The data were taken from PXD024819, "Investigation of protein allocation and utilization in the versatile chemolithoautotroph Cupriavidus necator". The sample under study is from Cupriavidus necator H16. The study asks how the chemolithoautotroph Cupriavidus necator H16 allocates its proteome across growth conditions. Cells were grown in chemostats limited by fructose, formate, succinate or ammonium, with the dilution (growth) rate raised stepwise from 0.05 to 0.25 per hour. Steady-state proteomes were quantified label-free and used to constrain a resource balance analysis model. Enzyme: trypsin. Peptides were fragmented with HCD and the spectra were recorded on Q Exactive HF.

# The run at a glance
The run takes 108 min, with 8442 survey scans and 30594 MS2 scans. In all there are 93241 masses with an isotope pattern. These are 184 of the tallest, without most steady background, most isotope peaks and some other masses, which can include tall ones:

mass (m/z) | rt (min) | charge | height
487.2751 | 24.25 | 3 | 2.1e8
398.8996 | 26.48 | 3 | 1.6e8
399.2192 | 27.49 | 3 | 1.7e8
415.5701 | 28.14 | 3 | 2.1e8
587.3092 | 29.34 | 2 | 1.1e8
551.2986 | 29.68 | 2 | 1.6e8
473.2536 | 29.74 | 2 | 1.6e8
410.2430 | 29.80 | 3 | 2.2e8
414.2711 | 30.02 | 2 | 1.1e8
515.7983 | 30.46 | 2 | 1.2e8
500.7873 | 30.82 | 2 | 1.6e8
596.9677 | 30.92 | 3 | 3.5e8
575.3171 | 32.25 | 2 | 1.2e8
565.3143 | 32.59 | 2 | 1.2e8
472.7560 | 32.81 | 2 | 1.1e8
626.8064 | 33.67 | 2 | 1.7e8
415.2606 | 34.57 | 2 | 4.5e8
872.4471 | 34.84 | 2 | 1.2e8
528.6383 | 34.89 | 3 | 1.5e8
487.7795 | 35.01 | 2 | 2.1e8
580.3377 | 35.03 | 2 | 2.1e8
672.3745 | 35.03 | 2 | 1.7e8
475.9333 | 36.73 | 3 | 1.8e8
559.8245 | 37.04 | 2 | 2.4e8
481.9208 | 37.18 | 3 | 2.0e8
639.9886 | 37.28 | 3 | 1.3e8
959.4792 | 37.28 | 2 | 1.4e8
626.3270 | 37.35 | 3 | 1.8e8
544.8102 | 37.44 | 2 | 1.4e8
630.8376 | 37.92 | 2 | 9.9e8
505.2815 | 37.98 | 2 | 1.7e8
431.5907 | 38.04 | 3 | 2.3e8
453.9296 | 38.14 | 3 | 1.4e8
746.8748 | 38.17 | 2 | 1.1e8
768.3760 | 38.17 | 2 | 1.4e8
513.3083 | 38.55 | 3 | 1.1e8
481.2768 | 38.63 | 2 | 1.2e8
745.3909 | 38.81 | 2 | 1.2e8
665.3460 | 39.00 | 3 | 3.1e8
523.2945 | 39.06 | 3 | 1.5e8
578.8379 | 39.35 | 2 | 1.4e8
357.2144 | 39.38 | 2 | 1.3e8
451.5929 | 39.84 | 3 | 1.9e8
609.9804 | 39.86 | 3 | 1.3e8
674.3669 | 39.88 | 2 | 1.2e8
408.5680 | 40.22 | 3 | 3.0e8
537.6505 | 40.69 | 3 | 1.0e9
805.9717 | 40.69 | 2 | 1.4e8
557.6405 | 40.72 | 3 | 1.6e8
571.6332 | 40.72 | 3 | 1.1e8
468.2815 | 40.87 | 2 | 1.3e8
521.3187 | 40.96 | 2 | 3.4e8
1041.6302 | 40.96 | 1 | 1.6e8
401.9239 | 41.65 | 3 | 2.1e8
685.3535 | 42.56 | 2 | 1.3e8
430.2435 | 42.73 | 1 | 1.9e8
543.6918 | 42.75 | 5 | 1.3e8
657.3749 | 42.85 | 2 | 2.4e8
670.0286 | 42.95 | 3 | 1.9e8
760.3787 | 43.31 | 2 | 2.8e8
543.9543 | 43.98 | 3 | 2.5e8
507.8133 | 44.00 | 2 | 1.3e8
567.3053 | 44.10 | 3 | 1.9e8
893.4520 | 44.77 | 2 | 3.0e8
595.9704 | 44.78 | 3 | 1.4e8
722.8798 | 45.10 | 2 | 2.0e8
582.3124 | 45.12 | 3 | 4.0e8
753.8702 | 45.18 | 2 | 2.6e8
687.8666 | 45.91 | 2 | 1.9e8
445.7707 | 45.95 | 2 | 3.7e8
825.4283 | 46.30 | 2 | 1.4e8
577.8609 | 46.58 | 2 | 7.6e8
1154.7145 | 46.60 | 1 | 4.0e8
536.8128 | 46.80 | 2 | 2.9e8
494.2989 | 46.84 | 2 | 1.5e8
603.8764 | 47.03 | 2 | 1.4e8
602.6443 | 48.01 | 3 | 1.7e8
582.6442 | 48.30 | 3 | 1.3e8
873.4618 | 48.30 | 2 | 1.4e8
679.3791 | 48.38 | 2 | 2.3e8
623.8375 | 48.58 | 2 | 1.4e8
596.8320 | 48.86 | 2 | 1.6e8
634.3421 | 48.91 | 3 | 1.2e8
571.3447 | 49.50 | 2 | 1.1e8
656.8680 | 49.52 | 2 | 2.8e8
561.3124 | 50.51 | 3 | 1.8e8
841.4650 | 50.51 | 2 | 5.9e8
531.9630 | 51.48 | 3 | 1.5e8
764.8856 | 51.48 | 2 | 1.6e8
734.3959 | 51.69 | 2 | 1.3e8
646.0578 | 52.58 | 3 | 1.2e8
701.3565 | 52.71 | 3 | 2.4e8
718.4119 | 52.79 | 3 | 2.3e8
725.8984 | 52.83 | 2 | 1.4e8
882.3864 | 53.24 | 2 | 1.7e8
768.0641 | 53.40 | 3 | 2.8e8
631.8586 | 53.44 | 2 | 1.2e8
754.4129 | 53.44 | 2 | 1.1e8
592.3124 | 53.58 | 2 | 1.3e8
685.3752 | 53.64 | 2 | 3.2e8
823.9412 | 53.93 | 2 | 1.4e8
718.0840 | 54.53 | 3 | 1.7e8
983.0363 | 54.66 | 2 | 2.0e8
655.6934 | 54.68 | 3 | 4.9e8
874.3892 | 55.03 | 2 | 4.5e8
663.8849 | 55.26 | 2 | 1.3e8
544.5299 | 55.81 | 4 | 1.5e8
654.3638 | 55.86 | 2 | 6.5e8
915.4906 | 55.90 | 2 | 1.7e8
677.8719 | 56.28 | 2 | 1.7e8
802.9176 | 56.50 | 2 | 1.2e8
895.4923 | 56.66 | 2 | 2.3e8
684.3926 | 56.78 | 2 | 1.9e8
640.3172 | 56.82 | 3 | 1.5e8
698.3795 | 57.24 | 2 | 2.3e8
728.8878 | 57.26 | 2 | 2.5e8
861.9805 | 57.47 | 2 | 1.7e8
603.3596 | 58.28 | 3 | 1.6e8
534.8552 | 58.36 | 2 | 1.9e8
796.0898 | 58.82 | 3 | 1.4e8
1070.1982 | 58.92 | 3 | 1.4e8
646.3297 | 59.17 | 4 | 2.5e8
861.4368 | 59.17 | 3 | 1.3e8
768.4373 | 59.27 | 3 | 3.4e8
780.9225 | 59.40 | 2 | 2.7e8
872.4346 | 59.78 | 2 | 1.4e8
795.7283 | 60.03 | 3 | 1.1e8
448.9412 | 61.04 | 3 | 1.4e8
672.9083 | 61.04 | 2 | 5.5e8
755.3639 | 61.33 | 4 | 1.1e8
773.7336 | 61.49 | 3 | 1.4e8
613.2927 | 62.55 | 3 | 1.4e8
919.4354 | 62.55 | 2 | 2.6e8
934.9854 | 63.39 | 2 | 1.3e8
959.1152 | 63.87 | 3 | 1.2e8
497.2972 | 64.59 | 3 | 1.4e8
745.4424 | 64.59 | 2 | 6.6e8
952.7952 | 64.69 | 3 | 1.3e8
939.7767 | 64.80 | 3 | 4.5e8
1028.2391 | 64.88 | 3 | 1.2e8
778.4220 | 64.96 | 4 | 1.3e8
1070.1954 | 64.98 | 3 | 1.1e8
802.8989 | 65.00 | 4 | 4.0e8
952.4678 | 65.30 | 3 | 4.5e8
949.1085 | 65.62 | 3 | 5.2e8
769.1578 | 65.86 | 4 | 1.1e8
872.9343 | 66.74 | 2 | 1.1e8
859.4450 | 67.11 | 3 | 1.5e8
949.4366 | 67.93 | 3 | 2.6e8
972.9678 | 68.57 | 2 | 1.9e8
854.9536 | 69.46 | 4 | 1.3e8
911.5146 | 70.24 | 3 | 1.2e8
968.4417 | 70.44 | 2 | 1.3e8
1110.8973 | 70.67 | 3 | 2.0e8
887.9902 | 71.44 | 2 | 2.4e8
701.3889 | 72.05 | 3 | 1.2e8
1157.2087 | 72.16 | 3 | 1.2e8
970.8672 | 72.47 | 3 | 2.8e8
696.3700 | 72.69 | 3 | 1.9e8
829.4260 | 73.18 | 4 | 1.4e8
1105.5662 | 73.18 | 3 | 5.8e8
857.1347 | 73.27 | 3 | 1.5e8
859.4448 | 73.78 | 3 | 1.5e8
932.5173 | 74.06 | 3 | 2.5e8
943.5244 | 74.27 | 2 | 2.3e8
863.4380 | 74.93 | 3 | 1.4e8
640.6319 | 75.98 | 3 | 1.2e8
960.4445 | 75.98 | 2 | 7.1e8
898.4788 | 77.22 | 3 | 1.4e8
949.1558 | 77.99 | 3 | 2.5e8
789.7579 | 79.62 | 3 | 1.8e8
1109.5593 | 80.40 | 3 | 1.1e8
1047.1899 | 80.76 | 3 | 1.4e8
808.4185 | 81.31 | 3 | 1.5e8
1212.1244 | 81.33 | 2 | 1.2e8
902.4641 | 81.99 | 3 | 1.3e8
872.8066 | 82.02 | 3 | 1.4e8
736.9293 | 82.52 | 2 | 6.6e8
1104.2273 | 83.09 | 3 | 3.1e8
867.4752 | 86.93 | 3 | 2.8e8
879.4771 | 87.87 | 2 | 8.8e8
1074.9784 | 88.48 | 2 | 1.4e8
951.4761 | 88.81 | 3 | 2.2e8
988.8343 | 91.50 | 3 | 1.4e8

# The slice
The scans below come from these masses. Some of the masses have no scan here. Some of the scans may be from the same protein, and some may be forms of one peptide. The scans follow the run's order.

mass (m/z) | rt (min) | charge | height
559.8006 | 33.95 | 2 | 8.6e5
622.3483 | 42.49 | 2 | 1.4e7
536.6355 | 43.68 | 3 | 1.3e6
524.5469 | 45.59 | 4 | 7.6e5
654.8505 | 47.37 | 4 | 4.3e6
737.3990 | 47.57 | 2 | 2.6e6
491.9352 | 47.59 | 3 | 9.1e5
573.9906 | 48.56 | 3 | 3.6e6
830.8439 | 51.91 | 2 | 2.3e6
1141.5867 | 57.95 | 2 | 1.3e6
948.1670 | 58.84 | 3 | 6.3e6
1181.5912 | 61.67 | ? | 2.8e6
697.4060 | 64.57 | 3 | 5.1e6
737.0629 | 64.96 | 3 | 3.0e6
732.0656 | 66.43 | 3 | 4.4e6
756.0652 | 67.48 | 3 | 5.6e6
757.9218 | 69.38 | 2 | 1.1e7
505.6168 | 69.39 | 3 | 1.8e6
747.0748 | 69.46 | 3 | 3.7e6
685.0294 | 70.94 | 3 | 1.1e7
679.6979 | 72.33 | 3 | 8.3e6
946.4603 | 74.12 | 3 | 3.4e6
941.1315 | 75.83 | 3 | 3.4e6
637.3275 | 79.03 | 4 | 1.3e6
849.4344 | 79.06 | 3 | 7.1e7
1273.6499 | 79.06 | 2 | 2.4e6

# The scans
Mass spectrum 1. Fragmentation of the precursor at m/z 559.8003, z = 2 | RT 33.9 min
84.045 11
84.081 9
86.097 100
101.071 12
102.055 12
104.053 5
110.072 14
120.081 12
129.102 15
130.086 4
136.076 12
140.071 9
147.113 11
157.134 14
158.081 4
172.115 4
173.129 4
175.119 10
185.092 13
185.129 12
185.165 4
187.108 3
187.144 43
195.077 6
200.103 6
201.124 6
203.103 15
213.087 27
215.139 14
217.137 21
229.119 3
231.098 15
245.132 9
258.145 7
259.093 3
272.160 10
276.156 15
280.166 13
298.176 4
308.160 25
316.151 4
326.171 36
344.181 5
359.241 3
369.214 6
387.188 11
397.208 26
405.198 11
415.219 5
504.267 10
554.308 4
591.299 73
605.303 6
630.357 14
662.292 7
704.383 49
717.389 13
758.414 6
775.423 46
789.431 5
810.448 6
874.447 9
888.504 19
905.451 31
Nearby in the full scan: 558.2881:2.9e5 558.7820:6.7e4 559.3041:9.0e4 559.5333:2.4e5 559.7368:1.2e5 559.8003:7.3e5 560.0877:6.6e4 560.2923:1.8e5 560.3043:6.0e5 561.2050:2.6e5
Best hit: ETLAISVEEK (secure, 99%)
From: Winged helix-turn-helix transcriptional regulator (E6A55_04140, A0AAE6DF84)
Peak labels: y1 147.11; y2 276.16; y3 405.20; y4 504.27; y5 591.30; y6 704.38; y7 775.42; y8 888.50; b2 231.10; b3 344.18; b4 415.22; y1-H2O 129.10; y1-NH3 130.09; y2-H2O 258.15; y3-H2O 387.19; b2-H2O 213.09; b3-H2O 326.17; b4-H2O 397.21; a1 102.06; a2 203.10; int LA-CO 157.13; int IS-CO 173.13; int LA 185.13; int SV 187.11; int TL-CO 187.14; int IS 201.12; int TL 215.14; int VE 229.12; int EE 259.09; int AIS 272.16; int SVE 316.15; immonium E-H2O 84.05; immonium K-NH3 84.08; immonium L/I 86.10

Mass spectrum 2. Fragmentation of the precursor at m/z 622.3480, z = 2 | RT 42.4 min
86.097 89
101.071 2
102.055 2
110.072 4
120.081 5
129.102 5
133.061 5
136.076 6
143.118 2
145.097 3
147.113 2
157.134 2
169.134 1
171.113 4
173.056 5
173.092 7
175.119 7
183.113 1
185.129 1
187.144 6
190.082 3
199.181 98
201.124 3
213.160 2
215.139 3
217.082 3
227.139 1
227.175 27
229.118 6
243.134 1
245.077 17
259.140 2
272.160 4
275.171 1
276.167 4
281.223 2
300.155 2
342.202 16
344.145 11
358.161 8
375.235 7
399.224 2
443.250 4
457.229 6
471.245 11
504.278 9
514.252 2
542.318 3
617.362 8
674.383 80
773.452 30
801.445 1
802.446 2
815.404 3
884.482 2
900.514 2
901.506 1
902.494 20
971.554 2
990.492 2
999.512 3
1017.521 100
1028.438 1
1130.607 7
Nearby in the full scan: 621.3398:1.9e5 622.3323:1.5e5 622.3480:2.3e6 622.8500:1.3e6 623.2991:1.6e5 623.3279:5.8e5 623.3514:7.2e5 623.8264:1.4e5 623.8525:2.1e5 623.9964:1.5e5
Best hit: LIDEVGLEVTR (secure, 99%)
From: Methylglyoxal synthase (mgsA, Q0KD43)
Peak labels: y1 175.12; y2 276.17; y3 375.24; y4 504.28; y5 617.36; y6 674.38; y7 773.45; y8 902.49; y9 1017.52; y10 1130.61; b2 227.18; b3 342.20; b4 471.25; y2-NH3 259.14; y8-H2O 884.48; y9-H2O 999.51; a2 199.18; a4 443.25; int GL-CO 143.12; int GL 171.11; int VT-H2O 183.11; int VT 201.12; int LE-CO 215.14; int DE-CO 217.08; int ID 229.12; int LE 243.13; int DE 245.08; int GLE 300.16; int DEV 344.15; int IDE 358.16; int EVGL 399.22; int IDEV 457.23; immonium L/I 86.10; immonium E 102.06

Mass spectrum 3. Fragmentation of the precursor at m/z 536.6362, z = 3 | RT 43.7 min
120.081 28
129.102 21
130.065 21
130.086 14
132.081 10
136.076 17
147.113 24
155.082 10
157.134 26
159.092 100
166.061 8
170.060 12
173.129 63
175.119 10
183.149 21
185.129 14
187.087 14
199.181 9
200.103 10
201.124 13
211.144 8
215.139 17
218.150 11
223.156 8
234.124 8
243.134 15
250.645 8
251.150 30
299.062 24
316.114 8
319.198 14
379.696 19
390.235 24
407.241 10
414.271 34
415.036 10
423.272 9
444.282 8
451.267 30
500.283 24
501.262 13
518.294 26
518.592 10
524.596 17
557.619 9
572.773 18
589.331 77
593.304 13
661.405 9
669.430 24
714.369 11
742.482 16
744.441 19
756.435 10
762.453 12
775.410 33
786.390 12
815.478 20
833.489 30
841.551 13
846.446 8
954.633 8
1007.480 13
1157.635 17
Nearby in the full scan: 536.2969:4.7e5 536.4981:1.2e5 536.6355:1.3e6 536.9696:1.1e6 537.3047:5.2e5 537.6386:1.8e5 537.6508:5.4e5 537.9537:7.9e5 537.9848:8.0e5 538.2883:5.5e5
Best hit: SILHPLTAWAQATAK (secure, 99%)
From: Intracellular poly(3-hydroxybutyrate) depolymerase (phaZ1, Q0KCI0)
Peak labels: y1 147.11; y2 218.15; y3 319.20; y4 390.24; y5 518.29; y6 589.33; y7 775.41; y8 846.45; y11 1157.64; b2 201.12; b4 451.27; b6 661.41; b7 762.45; b8 833.49; y1-H2O 129.10; y1-NH3 130.09; y5-H2O 500.28; y5-NH3 501.26; y5-H2O^2 250.65; y7-NH3^2 379.70; b7-H2O 744.44; b8-H2O 815.48; a2 173.13; a4 423.27; int PL-CO 183.15; int AQ 200.10; int PL 211.14; int LT 215.14; int LH-CO 223.16; int LH 251.15; immonium W 159.09

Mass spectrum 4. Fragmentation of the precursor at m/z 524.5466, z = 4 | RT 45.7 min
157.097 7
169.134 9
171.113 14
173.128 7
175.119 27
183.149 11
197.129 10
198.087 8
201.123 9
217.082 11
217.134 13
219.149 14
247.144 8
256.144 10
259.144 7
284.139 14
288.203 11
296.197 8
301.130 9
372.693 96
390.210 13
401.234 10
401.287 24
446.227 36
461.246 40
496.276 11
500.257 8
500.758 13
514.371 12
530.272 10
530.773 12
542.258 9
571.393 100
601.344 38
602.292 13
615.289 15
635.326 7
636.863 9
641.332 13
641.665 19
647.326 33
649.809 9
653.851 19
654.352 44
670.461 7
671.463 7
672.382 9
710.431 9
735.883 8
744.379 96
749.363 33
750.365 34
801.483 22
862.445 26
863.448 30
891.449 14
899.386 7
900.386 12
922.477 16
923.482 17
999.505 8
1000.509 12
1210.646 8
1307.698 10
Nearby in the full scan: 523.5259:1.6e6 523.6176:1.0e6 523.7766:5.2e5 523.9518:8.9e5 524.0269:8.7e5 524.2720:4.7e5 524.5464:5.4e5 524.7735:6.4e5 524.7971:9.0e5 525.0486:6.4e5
Best hit: DEPVVLVAAPLSGHHATLLR (probable, 90%)
From: Intracellular poly(3-hydroxybutyrate) depolymerase (phaZ1, Q0KCI0)
Peak labels: y1 175.12; y2 288.20; y3 401.29; y6 710.43; y9^2 496.28; y11^2 601.34; y11^3 401.23; y12^2 636.86; y13^2 672.38; a2 217.08
Looks chimeric with: GIGTGVHYPPIHLFTYYR [z=4] - b2 171.11; y4 602.29; y5 749.36; y6 862.45; y7 999.51

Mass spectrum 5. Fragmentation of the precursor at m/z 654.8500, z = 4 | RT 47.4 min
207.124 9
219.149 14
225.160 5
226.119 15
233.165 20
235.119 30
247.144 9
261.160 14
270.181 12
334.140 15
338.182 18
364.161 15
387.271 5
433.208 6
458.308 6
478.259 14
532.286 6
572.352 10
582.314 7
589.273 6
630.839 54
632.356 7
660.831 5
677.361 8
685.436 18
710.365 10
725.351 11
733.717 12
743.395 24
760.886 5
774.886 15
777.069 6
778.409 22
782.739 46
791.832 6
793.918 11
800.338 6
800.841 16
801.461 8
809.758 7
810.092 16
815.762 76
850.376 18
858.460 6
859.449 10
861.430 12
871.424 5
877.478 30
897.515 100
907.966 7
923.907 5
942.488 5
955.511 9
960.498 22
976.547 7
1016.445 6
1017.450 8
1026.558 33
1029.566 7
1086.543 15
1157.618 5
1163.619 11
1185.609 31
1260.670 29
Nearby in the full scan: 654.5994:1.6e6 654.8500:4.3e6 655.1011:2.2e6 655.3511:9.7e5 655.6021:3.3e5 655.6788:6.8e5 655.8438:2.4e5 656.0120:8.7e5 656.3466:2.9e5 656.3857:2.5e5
Best hit: AVVFLRDPMTPQPHEPDINALVR with an M+1 precursor (secure, 99%)
From: Methylglyoxal synthase (mgsA, Q0KD43)
Peak labels: y3 387.27; y4 458.31; y5 572.35; y6 685.44; y8 897.52; y9 1026.56; y10 1163.62; y10^2 582.31; y11 1260.67; y11^2 630.84; y13^2 743.40; y14^2 793.92; y16^2 907.97; y19^3 733.72; y20^3 782.74; y21^3 815.76; b3 270.18; b7 801.46; int PH-CO 207.12; int VF-CO 219.15; int PQ 226.12; int FL-CO 233.17; int PH 235.12; int VF 247.14; int FL 261.16; int PHE 364.16; int FLRD 532.29; int PQPHE 589.27

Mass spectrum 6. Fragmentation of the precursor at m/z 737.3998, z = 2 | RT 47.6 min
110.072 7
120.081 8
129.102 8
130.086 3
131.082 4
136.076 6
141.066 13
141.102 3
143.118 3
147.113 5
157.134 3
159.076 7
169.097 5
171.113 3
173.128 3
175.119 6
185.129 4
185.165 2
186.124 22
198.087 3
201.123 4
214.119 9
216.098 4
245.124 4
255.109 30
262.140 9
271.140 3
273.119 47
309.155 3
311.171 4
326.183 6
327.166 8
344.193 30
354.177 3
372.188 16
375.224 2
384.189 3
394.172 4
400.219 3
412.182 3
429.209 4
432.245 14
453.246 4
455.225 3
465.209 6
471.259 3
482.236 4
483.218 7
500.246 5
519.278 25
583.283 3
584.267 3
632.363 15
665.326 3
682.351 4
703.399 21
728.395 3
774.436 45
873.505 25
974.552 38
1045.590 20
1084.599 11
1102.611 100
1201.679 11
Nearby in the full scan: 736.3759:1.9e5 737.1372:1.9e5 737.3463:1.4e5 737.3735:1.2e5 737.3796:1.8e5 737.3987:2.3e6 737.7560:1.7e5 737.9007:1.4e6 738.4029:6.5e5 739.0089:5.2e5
Best hit: GTNVGATVAALSGLDK (secure, 99%)
From: UDP-N-acetylmuramoylalanine--D-glutamate ligase (murD, Q0K6M2)
Peak labels: y1 147.11; y2 262.14; y3 375.22; y4 432.25; y5 519.28; y6 632.36; y7 703.40; y8 774.44; y9 873.51; y10 974.55; y11 1045.59; y12 1102.61; y13 1201.68; b2 159.08; b3 273.12; b4 372.19; b5 429.21; b6 500.25; y1-H2O 129.10; y1-NH3 130.09; y12-H2O 1084.60; b2-H2O 141.07; b3-H2O 255.11; b4-H2O 354.18; b5-NH3 412.18; b6-H2O 482.24; b6-NH3 483.22; b7-H2O 583.28; b7-NH3 584.27; b8-H2O 682.35; a2 131.08; a3 245.12; a4 344.19; p-H2O^2 728.40; int VA-CO 143.12; int AL-CO 157.13; int VA 171.11; int TV-CO 173.13; int AL 185.13; int NV-CO 186.12; int TN-H2O 198.09; int TV 201.12; int NV 214.12; int TN 216.10; int NVG 271.14

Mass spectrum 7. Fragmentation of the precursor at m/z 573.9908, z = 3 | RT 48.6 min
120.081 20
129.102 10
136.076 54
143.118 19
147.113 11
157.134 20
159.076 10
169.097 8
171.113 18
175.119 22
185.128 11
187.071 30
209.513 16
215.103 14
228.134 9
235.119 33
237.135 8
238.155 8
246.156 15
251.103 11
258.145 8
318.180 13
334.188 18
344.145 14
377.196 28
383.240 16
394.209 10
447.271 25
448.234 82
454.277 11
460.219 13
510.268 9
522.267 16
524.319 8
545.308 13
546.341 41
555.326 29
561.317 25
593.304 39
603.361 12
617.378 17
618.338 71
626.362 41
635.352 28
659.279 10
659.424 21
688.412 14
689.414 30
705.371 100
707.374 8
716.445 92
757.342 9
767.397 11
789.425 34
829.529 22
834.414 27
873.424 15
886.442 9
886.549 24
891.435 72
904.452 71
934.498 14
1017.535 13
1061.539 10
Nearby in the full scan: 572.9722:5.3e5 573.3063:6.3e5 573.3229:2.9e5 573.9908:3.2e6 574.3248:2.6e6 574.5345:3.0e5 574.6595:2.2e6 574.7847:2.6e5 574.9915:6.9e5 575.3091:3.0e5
Best hit: PHVLVLGLGESGLAMAR (secure, 99%)
From: UDP-N-acetylmuramoylalanine--D-glutamate ligase (murD, Q0K6M2)
Peak labels: y1 175.12; y2 246.16; y3 377.20; y4 448.23; y5 561.32; y6 618.34; y7 705.37; y8 834.41; y9 891.44; y11 1061.54; b2 235.12; b3 334.19; b4 447.27; b5 546.34; b6 659.42; b7 716.45; b8 829.53; b9 886.55; y9-H2O 873.42; y11-H2O^2 522.27; int LG-CO 143.12; int LA-CO 157.13; int GE-CO 159.08; int LG 171.11; int LA 185.13; int GE 187.07; int GLG 228.13; int HV 237.14; int SGL 258.15

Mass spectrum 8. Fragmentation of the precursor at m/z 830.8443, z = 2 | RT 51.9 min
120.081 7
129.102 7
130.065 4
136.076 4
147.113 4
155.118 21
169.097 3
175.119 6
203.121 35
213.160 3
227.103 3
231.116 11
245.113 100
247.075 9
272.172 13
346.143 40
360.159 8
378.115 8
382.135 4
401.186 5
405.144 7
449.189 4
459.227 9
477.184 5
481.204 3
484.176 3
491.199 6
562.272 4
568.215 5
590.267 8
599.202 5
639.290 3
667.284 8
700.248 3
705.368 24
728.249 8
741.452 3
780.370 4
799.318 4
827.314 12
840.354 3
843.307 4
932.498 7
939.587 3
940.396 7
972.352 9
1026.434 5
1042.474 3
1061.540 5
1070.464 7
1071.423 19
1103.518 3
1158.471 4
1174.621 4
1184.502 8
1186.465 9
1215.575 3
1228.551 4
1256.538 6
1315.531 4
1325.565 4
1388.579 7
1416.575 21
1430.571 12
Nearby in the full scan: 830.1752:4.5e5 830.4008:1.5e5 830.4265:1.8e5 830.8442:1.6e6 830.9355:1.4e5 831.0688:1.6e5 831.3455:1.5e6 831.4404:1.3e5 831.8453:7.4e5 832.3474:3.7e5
Best hit: VMDMLVEDHWC[+57.0215]PE (secure, 99%)
From: Hydrogenase maturation factor HypA (hypA, P31901)
Peak labels: y2 245.11; y3 405.14; y6 843.31; y7 972.35; y8 1071.42; y9 1184.50; y11 1430.57; b2 231.12; b3 346.14; b4 477.18; b5 590.27; b9 1070.46; b10 1256.54; b11 1416.58; y2-H2O 227.10; a2 203.12; a4 449.19; a5 562.27; a9 1042.47; a10 1228.55; a11 1388.58; int LV 213.16; int MD 247.08; int DML 360.16; int MDM 378.12; int EDH 382.14; int DMLV 459.23; int VEDH 481.20; int HWC[+57.0215] 484.18; int MDML 491.20; int EDHW 568.22; int DHWC[+57.0215] 599.20
Looks chimeric with: AKDDVIQMQGEVLENLPNATFR [z=3] - y1 175.12; y6 705.37; y8 932.50; y9 1061.54; y10 1174.62; b11 1215.58

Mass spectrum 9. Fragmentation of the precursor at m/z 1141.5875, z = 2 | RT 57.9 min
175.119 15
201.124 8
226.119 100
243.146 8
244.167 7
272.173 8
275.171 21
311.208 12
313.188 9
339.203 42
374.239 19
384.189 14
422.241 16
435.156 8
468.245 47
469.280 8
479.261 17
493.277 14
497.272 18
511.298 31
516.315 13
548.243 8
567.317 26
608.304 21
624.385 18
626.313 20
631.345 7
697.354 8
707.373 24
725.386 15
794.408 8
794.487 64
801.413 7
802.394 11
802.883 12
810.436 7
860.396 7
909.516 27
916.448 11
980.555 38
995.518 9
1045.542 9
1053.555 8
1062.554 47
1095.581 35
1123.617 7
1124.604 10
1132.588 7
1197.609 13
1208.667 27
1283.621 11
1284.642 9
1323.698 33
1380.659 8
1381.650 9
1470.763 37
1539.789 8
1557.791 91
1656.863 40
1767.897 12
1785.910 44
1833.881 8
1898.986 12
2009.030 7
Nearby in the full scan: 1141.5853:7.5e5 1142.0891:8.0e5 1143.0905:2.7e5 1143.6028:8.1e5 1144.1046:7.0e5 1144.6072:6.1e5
Best hit: not identified

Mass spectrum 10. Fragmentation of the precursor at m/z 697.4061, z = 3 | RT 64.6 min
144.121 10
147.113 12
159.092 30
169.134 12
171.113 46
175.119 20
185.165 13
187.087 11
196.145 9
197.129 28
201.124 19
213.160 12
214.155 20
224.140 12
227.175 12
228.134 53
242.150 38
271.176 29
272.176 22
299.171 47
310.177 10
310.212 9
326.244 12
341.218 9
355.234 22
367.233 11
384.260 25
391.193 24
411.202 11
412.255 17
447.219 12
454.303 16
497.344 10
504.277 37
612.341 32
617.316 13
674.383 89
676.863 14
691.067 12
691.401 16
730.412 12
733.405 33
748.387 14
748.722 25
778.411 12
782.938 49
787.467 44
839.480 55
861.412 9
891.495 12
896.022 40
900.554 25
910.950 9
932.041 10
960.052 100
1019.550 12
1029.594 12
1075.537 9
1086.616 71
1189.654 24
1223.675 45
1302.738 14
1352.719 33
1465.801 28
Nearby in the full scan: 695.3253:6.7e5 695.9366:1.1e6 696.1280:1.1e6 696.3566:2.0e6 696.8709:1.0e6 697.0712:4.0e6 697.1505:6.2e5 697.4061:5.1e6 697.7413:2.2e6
Best hit: GIGALLVIEHGEILGILSER with an M+1 precursor (secure, 99%)
From: CBS domain-containing protein (H16_A0062, Q0KFK7)
Peak labels: y1 175.12; y3 391.19; y4 504.28; y6 674.38; y7 787.47; y8 900.55; y9 1029.59; y10 1086.62; y11 1223.68; y11^2 612.34; y12 1352.72; y12^2 676.86; y13 1465.80; y13^2 733.41; y14^2 782.94; y15^2 839.48; y16^2 896.02; y18^2 960.05; b2 171.11; b3 228.13; b4 299.17; b5 412.26; b12 1189.65; b13 1302.74; a4 271.18; a5 384.26; p-H2O^3 691.07; p-NH3^3 691.40; int LV-CO 185.17; int LS 201.12; int LV 213.16; int LL 227.18; int IGA 242.15; int LLV 326.24; int IGAL 355.23

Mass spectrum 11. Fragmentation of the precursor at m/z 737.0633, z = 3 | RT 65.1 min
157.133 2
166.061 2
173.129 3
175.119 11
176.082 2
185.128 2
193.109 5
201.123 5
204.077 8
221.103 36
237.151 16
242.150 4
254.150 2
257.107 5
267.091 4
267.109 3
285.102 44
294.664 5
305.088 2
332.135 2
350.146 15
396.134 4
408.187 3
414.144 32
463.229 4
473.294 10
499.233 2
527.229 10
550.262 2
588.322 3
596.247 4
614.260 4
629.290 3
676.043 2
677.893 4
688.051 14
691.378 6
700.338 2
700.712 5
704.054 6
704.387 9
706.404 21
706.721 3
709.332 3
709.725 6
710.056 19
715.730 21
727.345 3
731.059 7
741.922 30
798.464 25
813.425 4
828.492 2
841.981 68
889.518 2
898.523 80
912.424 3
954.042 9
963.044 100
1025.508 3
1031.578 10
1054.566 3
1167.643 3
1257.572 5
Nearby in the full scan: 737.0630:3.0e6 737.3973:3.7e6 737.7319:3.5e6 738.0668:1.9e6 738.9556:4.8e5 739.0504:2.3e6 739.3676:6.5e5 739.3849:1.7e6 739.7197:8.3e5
Best hit: M[+15.9949]HELSLAGGILQLLEDAARR (secure, 99%)
From: Hydrogenase maturation factor HypA (hypA, P31901)
Peak labels: y1 175.12; y4 473.29; y4^2 237.15; y5 588.32; y5^2 294.66; y12^2 677.89; y13^2 706.40; y14^2 741.92; y15^2 798.46; y16^2 841.98; y17^2 898.52; y18^2 963.04; y19^2 1031.58; y19^3 688.05; b2 285.10; b3 414.14; b4 527.23; b5 614.26; b6 727.35; b9 912.42; b10 1025.51; y6-NH3 700.34; y7-NH3 813.43; y9-NH3 1054.57; y10-NH3 1167.64; y17-H2O^2 889.52; y18-H2O^2 954.04; b2-CH4SO 221.10; b2-H2O 267.09; b3-CH4SO 350.15; b3-H2O 396.13; b4-CH4SO 463.23; b5-CH4SO 550.26; b5-H2O 596.25; b6-H2O 709.33; a2 257.11; a4 499.23; p-CH4SO^3 715.73; p-H2O^3 731.06; int LA-CO 157.13; int LS-CO 173.13; int LA 185.13; int LS 201.12; int LQ 242.15; int HE 267.11

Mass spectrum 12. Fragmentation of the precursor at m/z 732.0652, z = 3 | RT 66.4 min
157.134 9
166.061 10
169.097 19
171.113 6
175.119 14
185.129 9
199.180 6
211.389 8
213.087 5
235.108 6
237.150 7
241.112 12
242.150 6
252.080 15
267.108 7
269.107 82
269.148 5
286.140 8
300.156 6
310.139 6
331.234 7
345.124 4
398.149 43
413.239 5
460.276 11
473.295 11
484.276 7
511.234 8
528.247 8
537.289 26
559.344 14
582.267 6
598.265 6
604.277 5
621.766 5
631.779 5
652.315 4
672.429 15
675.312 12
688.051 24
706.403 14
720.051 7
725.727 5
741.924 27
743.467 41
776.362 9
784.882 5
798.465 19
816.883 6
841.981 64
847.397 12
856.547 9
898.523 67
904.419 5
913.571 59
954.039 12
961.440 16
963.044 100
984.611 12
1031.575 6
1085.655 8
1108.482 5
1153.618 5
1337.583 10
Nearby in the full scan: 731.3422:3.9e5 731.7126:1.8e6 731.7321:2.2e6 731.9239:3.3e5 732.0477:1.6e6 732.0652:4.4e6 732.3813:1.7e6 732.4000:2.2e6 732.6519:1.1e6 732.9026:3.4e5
Best hit: MHELSLAGGILQLLEDAARR with an M+1 precursor (probable, 90%)
From: Hydrogenase maturation factor HypA (hypA, P31901)
Peak labels: y1 175.12; y4 473.30; y4^2 237.15; y13^2 706.40; y14^2 741.92; y15^2 798.47; y16^2 841.98; y17^2 898.52; y18^2 963.04; y19^2 1031.58; y19^3 688.05; b2 269.11; b3 398.15; b4 511.23; b5 598.27; y18-H2O^2 954.04; a2 241.11; p-H2O^3 725.73; int LA-CO 157.13; int GI 171.11; int LA 185.13; int LQ 242.15; int HE 267.11; int QLLE 484.28

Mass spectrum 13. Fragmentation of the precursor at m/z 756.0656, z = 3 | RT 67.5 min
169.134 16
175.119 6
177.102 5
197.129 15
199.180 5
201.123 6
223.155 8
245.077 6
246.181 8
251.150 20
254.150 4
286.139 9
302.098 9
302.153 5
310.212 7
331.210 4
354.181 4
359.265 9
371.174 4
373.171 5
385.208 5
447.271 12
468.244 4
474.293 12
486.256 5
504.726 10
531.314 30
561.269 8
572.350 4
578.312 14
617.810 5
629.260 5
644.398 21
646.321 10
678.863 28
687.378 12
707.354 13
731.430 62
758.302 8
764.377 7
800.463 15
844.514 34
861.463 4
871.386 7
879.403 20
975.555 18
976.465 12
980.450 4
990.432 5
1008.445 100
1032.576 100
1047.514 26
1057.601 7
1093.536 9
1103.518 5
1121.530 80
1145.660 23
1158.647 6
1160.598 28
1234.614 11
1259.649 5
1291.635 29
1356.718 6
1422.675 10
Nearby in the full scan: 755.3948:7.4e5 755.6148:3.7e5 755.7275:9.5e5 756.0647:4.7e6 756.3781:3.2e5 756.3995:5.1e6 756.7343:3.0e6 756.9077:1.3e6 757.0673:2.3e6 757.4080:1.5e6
Best hit: HLPVMEGDELIGMLSIGDLVK (secure, 99%)
From: CBS domain-containing protein (H16_A0062, Q0KFK7)
Peak labels: y2 246.18; y3 359.27; y4 474.29; y5 531.31; y6 644.40; y7 731.43; y8 844.51; y9 975.56; y10 1032.58; y11 1145.66; b2 251.15; b4 447.27; b5 578.31; b6 707.35; b6^2 354.18; b7 764.38; b8 879.40; b9 1008.45; b9^2 504.73; b10 1121.53; b10^2 561.27; b11 1234.61; b11^2 617.81; b12 1291.64; b12^2 646.32; b13 1422.68; b9-H2O 990.43; b10-H2O 1103.52; a2 223.16; a9 980.45; a10 1093.54; int PV-CO 169.13; int PV 197.13; int LS 201.12; int DE 245.08; int IGD 286.14; int EGD 302.10; int IGM 302.15; int LPV 310.21; int SIGD 373.17; int GDLV 385.21; int PVMEGD 629.26

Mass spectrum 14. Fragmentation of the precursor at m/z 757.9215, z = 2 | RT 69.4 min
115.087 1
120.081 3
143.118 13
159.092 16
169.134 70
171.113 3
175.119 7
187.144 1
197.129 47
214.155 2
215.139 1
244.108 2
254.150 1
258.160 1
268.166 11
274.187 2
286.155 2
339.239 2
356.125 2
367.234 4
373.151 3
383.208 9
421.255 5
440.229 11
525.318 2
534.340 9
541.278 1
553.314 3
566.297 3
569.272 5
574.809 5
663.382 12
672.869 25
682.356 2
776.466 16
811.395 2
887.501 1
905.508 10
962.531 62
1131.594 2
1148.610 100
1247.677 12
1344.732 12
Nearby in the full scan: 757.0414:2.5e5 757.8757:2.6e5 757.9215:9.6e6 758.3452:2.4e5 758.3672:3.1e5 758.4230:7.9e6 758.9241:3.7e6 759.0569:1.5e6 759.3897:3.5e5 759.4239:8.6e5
Best hit: GIPVWGEIELFVR (secure, 99%)
From: UDP-N-acetylmuramoylalanine--D-glutamate ligase (murD, Q0K6M2)
Peak labels: y1 175.12; y2 274.19; y3 421.26; y4 534.34; y5 663.38; y6 776.47; y7 905.51; y8 962.53; y9 1148.61; y9^2 574.81; y10 1247.68; y11 1344.73; y11^2 672.87; b2 171.11; b3 268.17; b4 367.23; b5 553.31; y7-H2O 887.50; y9-NH3^2 566.30; a2 143.12; a4 339.24; a5 525.32; int PV-CO 169.13; int PV 197.13; int WG 244.11; int VW-CO 258.16; int VW 286.16; int WGE 373.15; int PVW 383.21; int PVWG 440.23; int PVWGE 569.27; int PVWGEI 682.36; immonium F 120.08; immonium W 159.09

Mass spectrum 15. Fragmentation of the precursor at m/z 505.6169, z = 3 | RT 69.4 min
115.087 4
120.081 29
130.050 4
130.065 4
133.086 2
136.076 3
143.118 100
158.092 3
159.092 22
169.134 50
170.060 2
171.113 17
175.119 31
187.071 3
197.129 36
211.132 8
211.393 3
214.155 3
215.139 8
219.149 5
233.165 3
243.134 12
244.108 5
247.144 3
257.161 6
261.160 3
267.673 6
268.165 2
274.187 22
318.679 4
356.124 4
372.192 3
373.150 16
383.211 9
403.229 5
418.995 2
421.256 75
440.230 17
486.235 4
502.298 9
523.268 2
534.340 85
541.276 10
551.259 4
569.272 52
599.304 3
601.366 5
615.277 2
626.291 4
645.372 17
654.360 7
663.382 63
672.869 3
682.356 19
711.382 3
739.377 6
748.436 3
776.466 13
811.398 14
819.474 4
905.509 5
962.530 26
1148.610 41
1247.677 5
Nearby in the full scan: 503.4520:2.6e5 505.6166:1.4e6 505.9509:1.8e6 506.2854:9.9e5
The same neutral mass as scan 14, at another charge and at about the same time. Shared peaks include scan 14's y4, y5, y6, y7, y8, y9, y10 and y11^2.
Best hit: GIPVWGEIELFVR (secure, 99%)
From: UDP-N-acetylmuramoylalanine--D-glutamate ligase (murD, Q0K6M2)
Peak labels: y1 175.12; y2 274.19; y3 421.26; y3^2 211.13; y4 534.34; y4^2 267.67; y5 663.38; y6 776.47; y7 905.51; y8 962.53; y9 1148.61; y10 1247.68; y11^2 672.87; b2 171.11; b3 268.17; b7 739.38; y1-NH3 158.09; y2-NH3 257.16; y5-H2O 645.37; a2 143.12; a7 711.38; int PV-CO 169.13; int GE 187.07; int PV 197.13; int EI-CO 215.14; int FV-CO 219.15; int LF-CO 233.17; int EI 243.13; int WG 244.11; int FV 247.14; int LF 261.16; int WGE 373.15; int PVW 383.21; int PVWG 440.23; int WGEI 486.24; int PVWGE 569.27; int PVWGEI 682.36; immonium F 120.08; immonium W 159.09
Looks chimeric with: AALEDVVAFVVANAK [z=3] - y4 403.23; y5 502.30; b6 599.30; y6 601.37; y7 748.44; y8 819.47

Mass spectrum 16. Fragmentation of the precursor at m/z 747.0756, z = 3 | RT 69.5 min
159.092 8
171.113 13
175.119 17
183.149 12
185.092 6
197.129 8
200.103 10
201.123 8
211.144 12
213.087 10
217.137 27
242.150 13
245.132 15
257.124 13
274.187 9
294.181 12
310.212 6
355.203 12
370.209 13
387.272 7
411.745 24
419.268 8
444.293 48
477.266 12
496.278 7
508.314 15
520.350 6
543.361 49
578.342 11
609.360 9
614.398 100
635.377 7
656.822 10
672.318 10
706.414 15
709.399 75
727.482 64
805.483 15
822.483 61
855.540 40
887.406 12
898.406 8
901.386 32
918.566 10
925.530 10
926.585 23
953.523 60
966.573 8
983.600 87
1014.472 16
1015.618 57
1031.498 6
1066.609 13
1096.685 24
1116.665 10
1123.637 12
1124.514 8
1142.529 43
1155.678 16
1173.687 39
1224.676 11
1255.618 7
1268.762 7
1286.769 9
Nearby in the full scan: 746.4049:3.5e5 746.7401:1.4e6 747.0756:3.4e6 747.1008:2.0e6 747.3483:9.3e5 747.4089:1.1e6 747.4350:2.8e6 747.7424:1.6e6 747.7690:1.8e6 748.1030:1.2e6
Best hit: MLSGPWGGDLQIGAQLAVGLVR with an M+1 precursor (secure, 99%)
From: Methylglyoxal synthase (mgsA, Q0KD43)
Peak labels: y1 175.12; y2 274.19; y3 387.27; y4 444.29; y5 543.36; y6 614.40; y7 727.48; y8 855.54; y9 926.59; y10 983.60; y11 1096.69; b2 245.13; b6 672.32; b9 901.39; b10 1014.47; b11 1142.53; b12 1255.62; y10-NH3 966.57; b11-H2O 1124.51; a2 217.14; int IG 171.11; int AQ 200.10; int LS 201.12; int LQ 242.15; int GAQ 257.12; int QIGA 370.21; immonium W 159.09

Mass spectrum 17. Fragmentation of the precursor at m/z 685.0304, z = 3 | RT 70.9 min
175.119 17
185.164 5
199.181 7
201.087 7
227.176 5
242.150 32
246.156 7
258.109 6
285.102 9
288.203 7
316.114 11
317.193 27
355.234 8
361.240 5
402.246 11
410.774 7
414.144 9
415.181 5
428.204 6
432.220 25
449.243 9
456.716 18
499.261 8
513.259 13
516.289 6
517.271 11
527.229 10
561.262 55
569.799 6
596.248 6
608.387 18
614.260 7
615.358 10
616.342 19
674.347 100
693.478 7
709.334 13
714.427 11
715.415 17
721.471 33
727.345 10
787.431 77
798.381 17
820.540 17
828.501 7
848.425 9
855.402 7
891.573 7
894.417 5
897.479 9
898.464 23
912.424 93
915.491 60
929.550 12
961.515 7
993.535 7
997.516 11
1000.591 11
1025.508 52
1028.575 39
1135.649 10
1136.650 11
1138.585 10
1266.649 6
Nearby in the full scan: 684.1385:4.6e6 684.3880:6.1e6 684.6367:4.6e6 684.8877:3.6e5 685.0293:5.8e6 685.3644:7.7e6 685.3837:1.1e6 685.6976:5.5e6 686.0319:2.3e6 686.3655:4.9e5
Against scan 11, this peptide measures about 156.10 Da lighter. The peaks in common include scan 11's b2, b3, b4, b5, b6, b9, b10 and y1. Shifted by that mass: scan 11's y4 to 317.19 (y3 here), y5 to 432.22 (y4 here).
Best hit: M[+15.9949]HELSLAGGILQLLEDAAR (secure, 99%)
From: Hydrogenase maturation factor HypA (hypA, P31901)
Peak labels: y1 175.12; y2 246.16; y3 317.19; y4 432.22; y5 561.26; y6 674.35; y7 787.43; y8 915.49; y9 1028.58; b2 285.10; b3 414.14; b4 527.23; b5 614.26; b6 727.35; b7 798.38; b8 855.40; b8^2 428.20; b9 912.42; b9^2 456.72; b10 1025.51; b10^2 513.26; b11 1138.59; b11^2 569.80; b12 1266.65; y8-H2O 897.48; y8-NH3 898.46; y8-H2O^2 449.24; b5-H2O 596.25; b6-H2O 709.33; b9-CH4SO 848.43; b9-H2O 894.42; b10-CH4SO 961.52; a10 997.52; int IL-CO 199.18; int IL 227.18; int LQ 242.15; int DAA 258.11; int EDA 316.11; int ILQ 355.23
Looks chimeric with: AGRPLLIVAEDVEGEALATLVVNNIR [z=4] - y2 288.20; y3 402.25; y4 516.29; b6 608.39; y5 615.36; y6 714.43; b7 721.47; b8 820.54; b9 891.57; b11 1135.65

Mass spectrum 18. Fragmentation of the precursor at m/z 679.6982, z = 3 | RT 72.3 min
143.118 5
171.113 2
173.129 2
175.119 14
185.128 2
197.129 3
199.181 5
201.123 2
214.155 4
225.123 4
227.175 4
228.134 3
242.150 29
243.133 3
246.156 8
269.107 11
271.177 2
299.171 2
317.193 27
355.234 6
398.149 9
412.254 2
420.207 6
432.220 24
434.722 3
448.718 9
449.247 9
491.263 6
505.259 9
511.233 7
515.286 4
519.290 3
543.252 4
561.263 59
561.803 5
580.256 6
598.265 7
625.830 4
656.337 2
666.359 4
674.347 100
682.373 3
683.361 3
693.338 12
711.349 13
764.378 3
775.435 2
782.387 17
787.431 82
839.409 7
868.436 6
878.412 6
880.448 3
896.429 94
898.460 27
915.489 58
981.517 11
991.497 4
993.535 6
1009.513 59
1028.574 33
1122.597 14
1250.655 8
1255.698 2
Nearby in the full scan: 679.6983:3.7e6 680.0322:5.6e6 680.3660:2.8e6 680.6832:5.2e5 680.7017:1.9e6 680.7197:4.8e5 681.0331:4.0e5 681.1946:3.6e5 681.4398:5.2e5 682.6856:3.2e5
Relative to scan 17, this peptide measures about 16.00 Da lighter. Recurring here: scan 17's y2, y3, y4, y5, y6, y7, y8 and y9. Moved by the same mass: scan 17's b2 to 269.11, b3 to 398.15, b4 to 511.23, b5 to 598.27, b6 to 711.35.
Best hit: MHELSLAGGILQLLEDAAR (secure, 98%)
From: Hydrogenase maturation factor HypA (hypA, P31901)
Peak labels: y1 175.12; y2 246.16; y3 317.19; y4 432.22; y5 561.26; y6 674.35; y7 787.43; y8 915.49; y9 1028.57; y12 1255.70; b2 269.11; b3 398.15; b4 511.23; b5 598.27; b6 711.35; b7 782.39; b8 839.41; b8^2 420.21; b9 896.43; b9^2 448.72; b10 1009.51; b10^2 505.26; b11 1122.60; b11^2 561.80; b12 1250.66; b12^2 625.83; b13^2 682.37; y5-H2O 543.25; y6-H2O 656.34; y8-NH3 898.46; y8-H2O^2 449.25; b5-H2O 580.26; b6-H2O 693.34; b7-H2O 764.38; b9-H2O 878.41; b10-H2O 991.50; a9 868.44; a10 981.52; int GI-CO 143.12; int GI 171.11; int LS-CO 173.13; int LA 185.13; int IL-CO 199.18; int LS 201.12; int LQ-CO 214.16; int EL-H2O 225.12; int IL 227.18; int GGI 228.13; int LQ 242.15; int EL 243.13; int LAGG 299.17; int ILQ 355.23; int GILQ 412.25

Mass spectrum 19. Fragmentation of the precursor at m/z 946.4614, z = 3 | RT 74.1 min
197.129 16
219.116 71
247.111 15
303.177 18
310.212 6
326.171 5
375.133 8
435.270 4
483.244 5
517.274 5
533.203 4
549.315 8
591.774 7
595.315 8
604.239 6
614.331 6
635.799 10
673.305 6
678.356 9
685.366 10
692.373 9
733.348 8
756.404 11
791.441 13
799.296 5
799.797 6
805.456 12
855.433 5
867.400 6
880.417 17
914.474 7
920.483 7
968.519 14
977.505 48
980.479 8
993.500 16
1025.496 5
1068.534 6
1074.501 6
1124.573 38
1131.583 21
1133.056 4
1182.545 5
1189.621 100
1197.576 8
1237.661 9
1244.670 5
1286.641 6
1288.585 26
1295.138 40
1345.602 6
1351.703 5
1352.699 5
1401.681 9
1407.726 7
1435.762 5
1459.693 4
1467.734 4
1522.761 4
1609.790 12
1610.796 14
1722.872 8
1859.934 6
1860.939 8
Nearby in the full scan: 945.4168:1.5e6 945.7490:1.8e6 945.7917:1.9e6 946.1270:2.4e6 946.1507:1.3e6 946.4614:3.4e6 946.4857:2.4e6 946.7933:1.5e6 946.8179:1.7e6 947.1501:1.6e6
Best hit: M[+15.9949]VPVEEGAFHLSDYIYYIQEFIR with an M+2 precursor (secure, 99%)
From: Intracellular poly(3-hydroxybutyrate) depolymerase (phaZ1, Q0KCI0)
Peak labels: y3 435.27; y5 692.37; y6 805.46; y7 968.52; y8 1131.58; y9 1244.67; y10 1407.73; y11 1522.76; y12 1609.79; y13 1722.87; y14 1859.93; y21^2 1295.14; b2 247.11; a2 219.12; int PVE 326.17; y12 13C 1610.80; y14 13C 1860.94

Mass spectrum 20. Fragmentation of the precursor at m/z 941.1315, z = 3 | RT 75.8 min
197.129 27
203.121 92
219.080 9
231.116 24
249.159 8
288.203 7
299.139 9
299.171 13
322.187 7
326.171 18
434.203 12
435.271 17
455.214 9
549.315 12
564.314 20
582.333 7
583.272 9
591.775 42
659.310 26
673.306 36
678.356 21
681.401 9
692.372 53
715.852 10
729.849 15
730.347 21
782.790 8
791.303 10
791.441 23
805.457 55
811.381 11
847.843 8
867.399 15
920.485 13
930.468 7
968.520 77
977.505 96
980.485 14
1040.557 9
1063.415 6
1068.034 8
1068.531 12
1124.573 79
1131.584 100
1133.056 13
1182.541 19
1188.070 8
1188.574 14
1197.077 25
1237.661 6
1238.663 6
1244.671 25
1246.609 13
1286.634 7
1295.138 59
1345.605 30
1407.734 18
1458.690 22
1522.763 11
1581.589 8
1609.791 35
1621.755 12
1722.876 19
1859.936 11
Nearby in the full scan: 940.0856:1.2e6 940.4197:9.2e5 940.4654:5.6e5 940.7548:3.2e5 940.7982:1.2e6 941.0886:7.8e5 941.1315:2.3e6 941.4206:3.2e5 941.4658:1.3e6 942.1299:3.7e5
Best hit: MVPVEEGAFHLSDYIYYIQEFIR with an M+2 precursor (secure, 99%)
From: Intracellular poly(3-hydroxybutyrate) depolymerase (phaZ1, Q0KCI0)
Peak labels: y2 288.20; y3 435.27; y4 564.31; y5 692.37; y6 805.46; y7 968.52; y8 1131.58; y9 1244.67; y10 1407.73; y11 1522.76; y12 1609.79; y13 1722.88; y14 1859.94; y14^2 930.47; y17^2 1068.03; y19^2 1197.08; y20^2 1246.61; y21^2 1295.14; b2 231.12; y19-H2O^2 1188.07; y19-NH3^2 1188.57; y21-NH3^2 1286.63; a2 203.12; int VP 197.13; int PVE 326.17; int PVEE 455.21; int PVEEGA 583.27; y17^2 13C 1068.53

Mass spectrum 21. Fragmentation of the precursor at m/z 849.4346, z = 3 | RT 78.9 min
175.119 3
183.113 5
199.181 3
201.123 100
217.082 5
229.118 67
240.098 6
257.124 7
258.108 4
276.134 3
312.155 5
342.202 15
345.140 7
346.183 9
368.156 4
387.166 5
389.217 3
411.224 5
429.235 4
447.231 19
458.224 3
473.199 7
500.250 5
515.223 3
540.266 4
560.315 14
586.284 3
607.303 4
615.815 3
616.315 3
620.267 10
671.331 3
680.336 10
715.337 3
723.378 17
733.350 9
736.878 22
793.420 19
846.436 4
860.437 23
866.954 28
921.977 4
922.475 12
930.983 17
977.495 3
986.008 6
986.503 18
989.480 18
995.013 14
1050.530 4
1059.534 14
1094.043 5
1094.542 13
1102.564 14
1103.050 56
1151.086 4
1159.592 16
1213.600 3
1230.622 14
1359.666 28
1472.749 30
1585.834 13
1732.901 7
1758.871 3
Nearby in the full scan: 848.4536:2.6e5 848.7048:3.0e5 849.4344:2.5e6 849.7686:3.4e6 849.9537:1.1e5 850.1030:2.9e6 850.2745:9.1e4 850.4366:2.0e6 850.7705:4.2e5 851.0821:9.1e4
Best hit: DIISEQQFIIEQLEHYITGGGR (secure, 99%)
From: CBS domain-containing protein (H16_A0062, Q0KFK7)
Peak labels: y1 175.12; y4 346.18; y5 447.23; y6 560.32; y7 723.38; y8 860.44; y9 989.48; y10 1102.56; y11 1230.62; y11^2 615.82; y12 1359.67; y12^2 680.34; y13 1472.75; y13^2 736.88; y14 1585.83; y14^2 793.42; y15 1732.90; y15^2 866.95; y16^2 930.98; y17^2 995.01; y18^2 1059.53; y19^2 1103.05; y20^2 1159.59; b2 229.12; b3 342.20; b4 429.24; b17^2 1050.53; y11-NH3 1213.60; y11-NH3^2 607.30; y12-H2O^2 671.33; y16-H2O^2 921.98; y16-NH3^2 922.48; y17-H2O^2 986.01; y17-NH3^2 986.50; y19-H2O^2 1094.04; y19-NH3^2 1094.54; y20-NH3^2 1151.09; b4-H2O 411.22; b5-H2O 540.27; a2 201.12; int SE 217.08; int EQ-H2O 240.10; int QQ 257.12; int EQ 258.11; int QF 276.13; int SEQ 345.14; int QFI 389.22; int ISEQ 458.22; int SEQQ 473.20; y11^2 13C 616.32

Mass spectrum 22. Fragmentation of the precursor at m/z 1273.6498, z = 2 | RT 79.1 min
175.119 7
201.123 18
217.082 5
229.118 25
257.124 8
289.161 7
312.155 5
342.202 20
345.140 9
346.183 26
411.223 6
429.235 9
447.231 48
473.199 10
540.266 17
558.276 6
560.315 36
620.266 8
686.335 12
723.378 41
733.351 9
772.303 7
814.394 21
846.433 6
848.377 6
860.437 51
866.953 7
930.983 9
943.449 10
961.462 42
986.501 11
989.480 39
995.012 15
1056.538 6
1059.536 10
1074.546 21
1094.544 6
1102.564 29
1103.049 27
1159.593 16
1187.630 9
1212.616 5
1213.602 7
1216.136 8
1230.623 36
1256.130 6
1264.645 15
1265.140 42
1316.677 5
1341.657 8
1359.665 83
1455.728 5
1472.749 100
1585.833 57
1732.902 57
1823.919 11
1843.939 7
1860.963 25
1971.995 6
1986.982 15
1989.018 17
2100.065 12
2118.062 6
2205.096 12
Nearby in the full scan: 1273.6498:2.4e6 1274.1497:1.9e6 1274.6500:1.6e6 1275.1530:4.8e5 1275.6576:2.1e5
The same neutral mass as scan 21, at another charge and at about the same time. Recurring here: that scan's y14, y15, y15^2, y16^2, y17^2, y18^2, y19^2 and y20^2.
Best hit: DIISEQQFIIEQLEHYITGGGR (secure, 99%)
From: CBS domain-containing protein (H16_A0062, Q0KFK7)
Peak labels: y1 175.12; y3 289.16; y4 346.18; y5 447.23; y6 560.32; y7 723.38; y8 860.44; y9 989.48; y10 1102.56; y11 1230.62; y12 1359.67; y13 1472.75; y14 1585.83; y15 1732.90; y15^2 866.95; y16 1860.96; y16^2 930.98; y17 1989.02; y17^2 995.01; y18 2118.06; y18^2 1059.54; y19 2205.10; y19^2 1103.05; y20^2 1159.59; y21^2 1216.14; b2 229.12; b3 342.20; b4 429.24; b5 558.28; b6 686.34; b7 814.39; b8 961.46; b9 1074.55; b10 1187.63; b11 1316.68; b15 1823.92; b16 1986.98; b17 2100.07; y11-H2O 1212.62; y11-NH3 1213.60; y12-H2O 1341.66; y13-NH3 1455.73; y16-NH3 1843.94; y17-NH3 1972.00; y17-NH3^2 986.50; y19-NH3^2 1094.54; b4-H2O 411.22; b5-H2O 540.27; b8-H2O 943.45; b9-H2O 1056.54; a2 201.12; p-H2O^2 1264.65; p-NH3^2 1265.14; int SE 217.08; int QQ 257.12; int SEQ 345.14; int SEQQ 473.20

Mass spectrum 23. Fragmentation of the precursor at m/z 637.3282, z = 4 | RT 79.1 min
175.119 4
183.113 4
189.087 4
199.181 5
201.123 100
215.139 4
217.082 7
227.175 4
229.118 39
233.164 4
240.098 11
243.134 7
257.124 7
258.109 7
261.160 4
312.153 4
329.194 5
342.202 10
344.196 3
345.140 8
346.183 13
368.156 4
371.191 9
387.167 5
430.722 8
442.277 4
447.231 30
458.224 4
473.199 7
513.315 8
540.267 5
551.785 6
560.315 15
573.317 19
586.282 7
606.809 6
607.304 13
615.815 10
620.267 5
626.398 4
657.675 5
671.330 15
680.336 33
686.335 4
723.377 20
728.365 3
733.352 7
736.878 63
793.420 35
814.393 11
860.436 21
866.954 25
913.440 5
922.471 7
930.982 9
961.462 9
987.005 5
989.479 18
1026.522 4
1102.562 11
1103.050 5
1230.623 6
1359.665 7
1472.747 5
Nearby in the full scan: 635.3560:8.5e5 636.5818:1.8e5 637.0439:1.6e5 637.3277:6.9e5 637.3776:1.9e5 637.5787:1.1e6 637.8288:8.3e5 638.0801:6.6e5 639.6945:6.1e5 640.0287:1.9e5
Same neutral mass as scan 22, at another charge and at about the same time. Recurring here: scan 22's y9, y10, y11, y12, y13, y15^2, y16^2 and y19^2.
Best hit: DIISEQQFIIEQLEHYITGGGR (secure, 99%)
From: CBS domain-containing protein (H16_A0062, Q0KFK7)
Peak labels: y1 175.12; y4 346.18; y5 447.23; y6 560.32; y7 723.38; y8 860.44; y8^2 430.72; y9 989.48; y10 1102.56; y10^2 551.79; y11 1230.62; y11^2 615.82; y12 1359.67; y12^2 680.34; y13 1472.75; y13^2 736.88; y14^2 793.42; y15^2 866.95; y16^2 930.98; y19^2 1103.05; b2 229.12; b3 342.20; b6 686.34; b7 814.39; b8 961.46; y11-H2O^2 606.81; y11-NH3^2 607.30; y12-H2O^2 671.33; y13-NH3^2 728.37; y16-NH3^2 922.47; b5-H2O 540.27; a2 201.12; int SE-CO 189.09; int II-CO 199.18; int IT 215.14; int SE 217.08; int II 227.18; int FI-CO 233.16; int EQ-H2O 240.10; int IE 243.13; int QQ 257.12; int EQ 258.11; int FI 261.16; int SEQ 345.14; int IEQ 371.19; int ISEQ 458.22; int SEQQ 473.20

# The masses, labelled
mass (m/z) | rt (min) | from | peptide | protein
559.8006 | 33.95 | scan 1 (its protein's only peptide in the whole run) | ETLAISVEEK | Winged helix-turn-helix transcriptional regulator (A0AAE6DF84) (rests on one peptide)
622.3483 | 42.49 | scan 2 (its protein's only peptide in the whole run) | LIDEVGLEVTR | mgsA (rests on one peptide)
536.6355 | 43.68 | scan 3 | SILHPLTAWAQATAK | phaZ1
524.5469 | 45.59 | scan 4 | DEPVVLVAAPLSGHHATLLR | phaZ1
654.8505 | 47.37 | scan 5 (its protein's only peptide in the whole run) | AVVFLRDPMTPQPHEPDINALVR with an M+1 precursor | mgsA (rests on one peptide)
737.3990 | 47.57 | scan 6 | GTNVGATVAALSGLDK | murD
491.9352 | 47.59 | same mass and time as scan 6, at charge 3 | GTNVGATVAALSGLDK | murD
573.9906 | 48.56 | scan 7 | PHVLVLGLGESGLAMAR | murD
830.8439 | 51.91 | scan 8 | VMDMLVEDHWC[+57.0215]PE | hypA
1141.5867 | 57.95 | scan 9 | unassigned | -
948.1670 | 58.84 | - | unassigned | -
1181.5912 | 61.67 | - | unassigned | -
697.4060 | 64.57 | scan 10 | GIGALLVIEHGEILGILSER with an M+1 precursor | CBS domain-containing protein (Q0KFK7)
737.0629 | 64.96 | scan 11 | M[+15.9949]HELSLAGGILQLLEDAARR | hypA
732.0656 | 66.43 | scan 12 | MHELSLAGGILQLLEDAARR with an M+1 precursor | hypA
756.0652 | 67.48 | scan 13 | HLPVMEGDELIGMLSIGDLVK | CBS domain-containing protein (Q0KFK7)
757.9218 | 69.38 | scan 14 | GIPVWGEIELFVR | murD
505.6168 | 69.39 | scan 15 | GIPVWGEIELFVR | murD
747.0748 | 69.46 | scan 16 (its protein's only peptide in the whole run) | MLSGPWGGDLQIGAQLAVGLVR with an M+1 precursor | mgsA (rests on one peptide)
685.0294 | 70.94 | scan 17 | M[+15.9949]HELSLAGGILQLLEDAAR | hypA
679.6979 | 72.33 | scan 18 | MHELSLAGGILQLLEDAAR | hypA
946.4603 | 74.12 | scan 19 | M[+15.9949]VPVEEGAFHLSDYIYYIQEFIR with an M+2 precursor | phaZ1
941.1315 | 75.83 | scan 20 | MVPVEEGAFHLSDYIYYIQEFIR with an M+2 precursor | phaZ1
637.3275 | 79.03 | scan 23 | DIISEQQFIIEQLEHYITGGGR | CBS domain-containing protein (Q0KFK7)
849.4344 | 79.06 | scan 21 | DIISEQQFIIEQLEHYITGGGR | CBS domain-containing protein (Q0KFK7)
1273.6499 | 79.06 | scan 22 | DIISEQQFIIEQLEHYITGGGR | CBS domain-containing protein (Q0KFK7)

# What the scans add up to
- Scans 2, 5 and 16: 3 peptides of Methylglyoxal synthase (mgsA, Q0KD43). These scans cover residues 44-99 of its 132 residues.
- Scans 3, 4, 19 and 20: 3 peptides of Intracellular poly(3-hydroxybutyrate) depolymerase (phaZ1, Q0KCI0). These scans cover residues 11-25, 107-126 and 148-170 of its 419 residues.
- Scans 6, 7, 14 and 15: 3 peptides of UDP-N-acetylmuramoylalanine--D-glutamate ligase (murD, Q0K6M2). These scans cover residues 8-24, 97-109 and 378-393 of its 503 residues.
- Scans 8, 11, 12, 17 and 18: 3 peptides of Hydrogenase maturation factor HypA (hypA, P31901). These scans cover residues 1-20 and 107-119 of its 119 residues.
- Scans 10, 13, 21, 22 and 23: 3 peptides of CBS domain-containing protein (H16_A0062, Q0KFK7). These scans cover residues 36-55 and 104-146 of its 146 residues.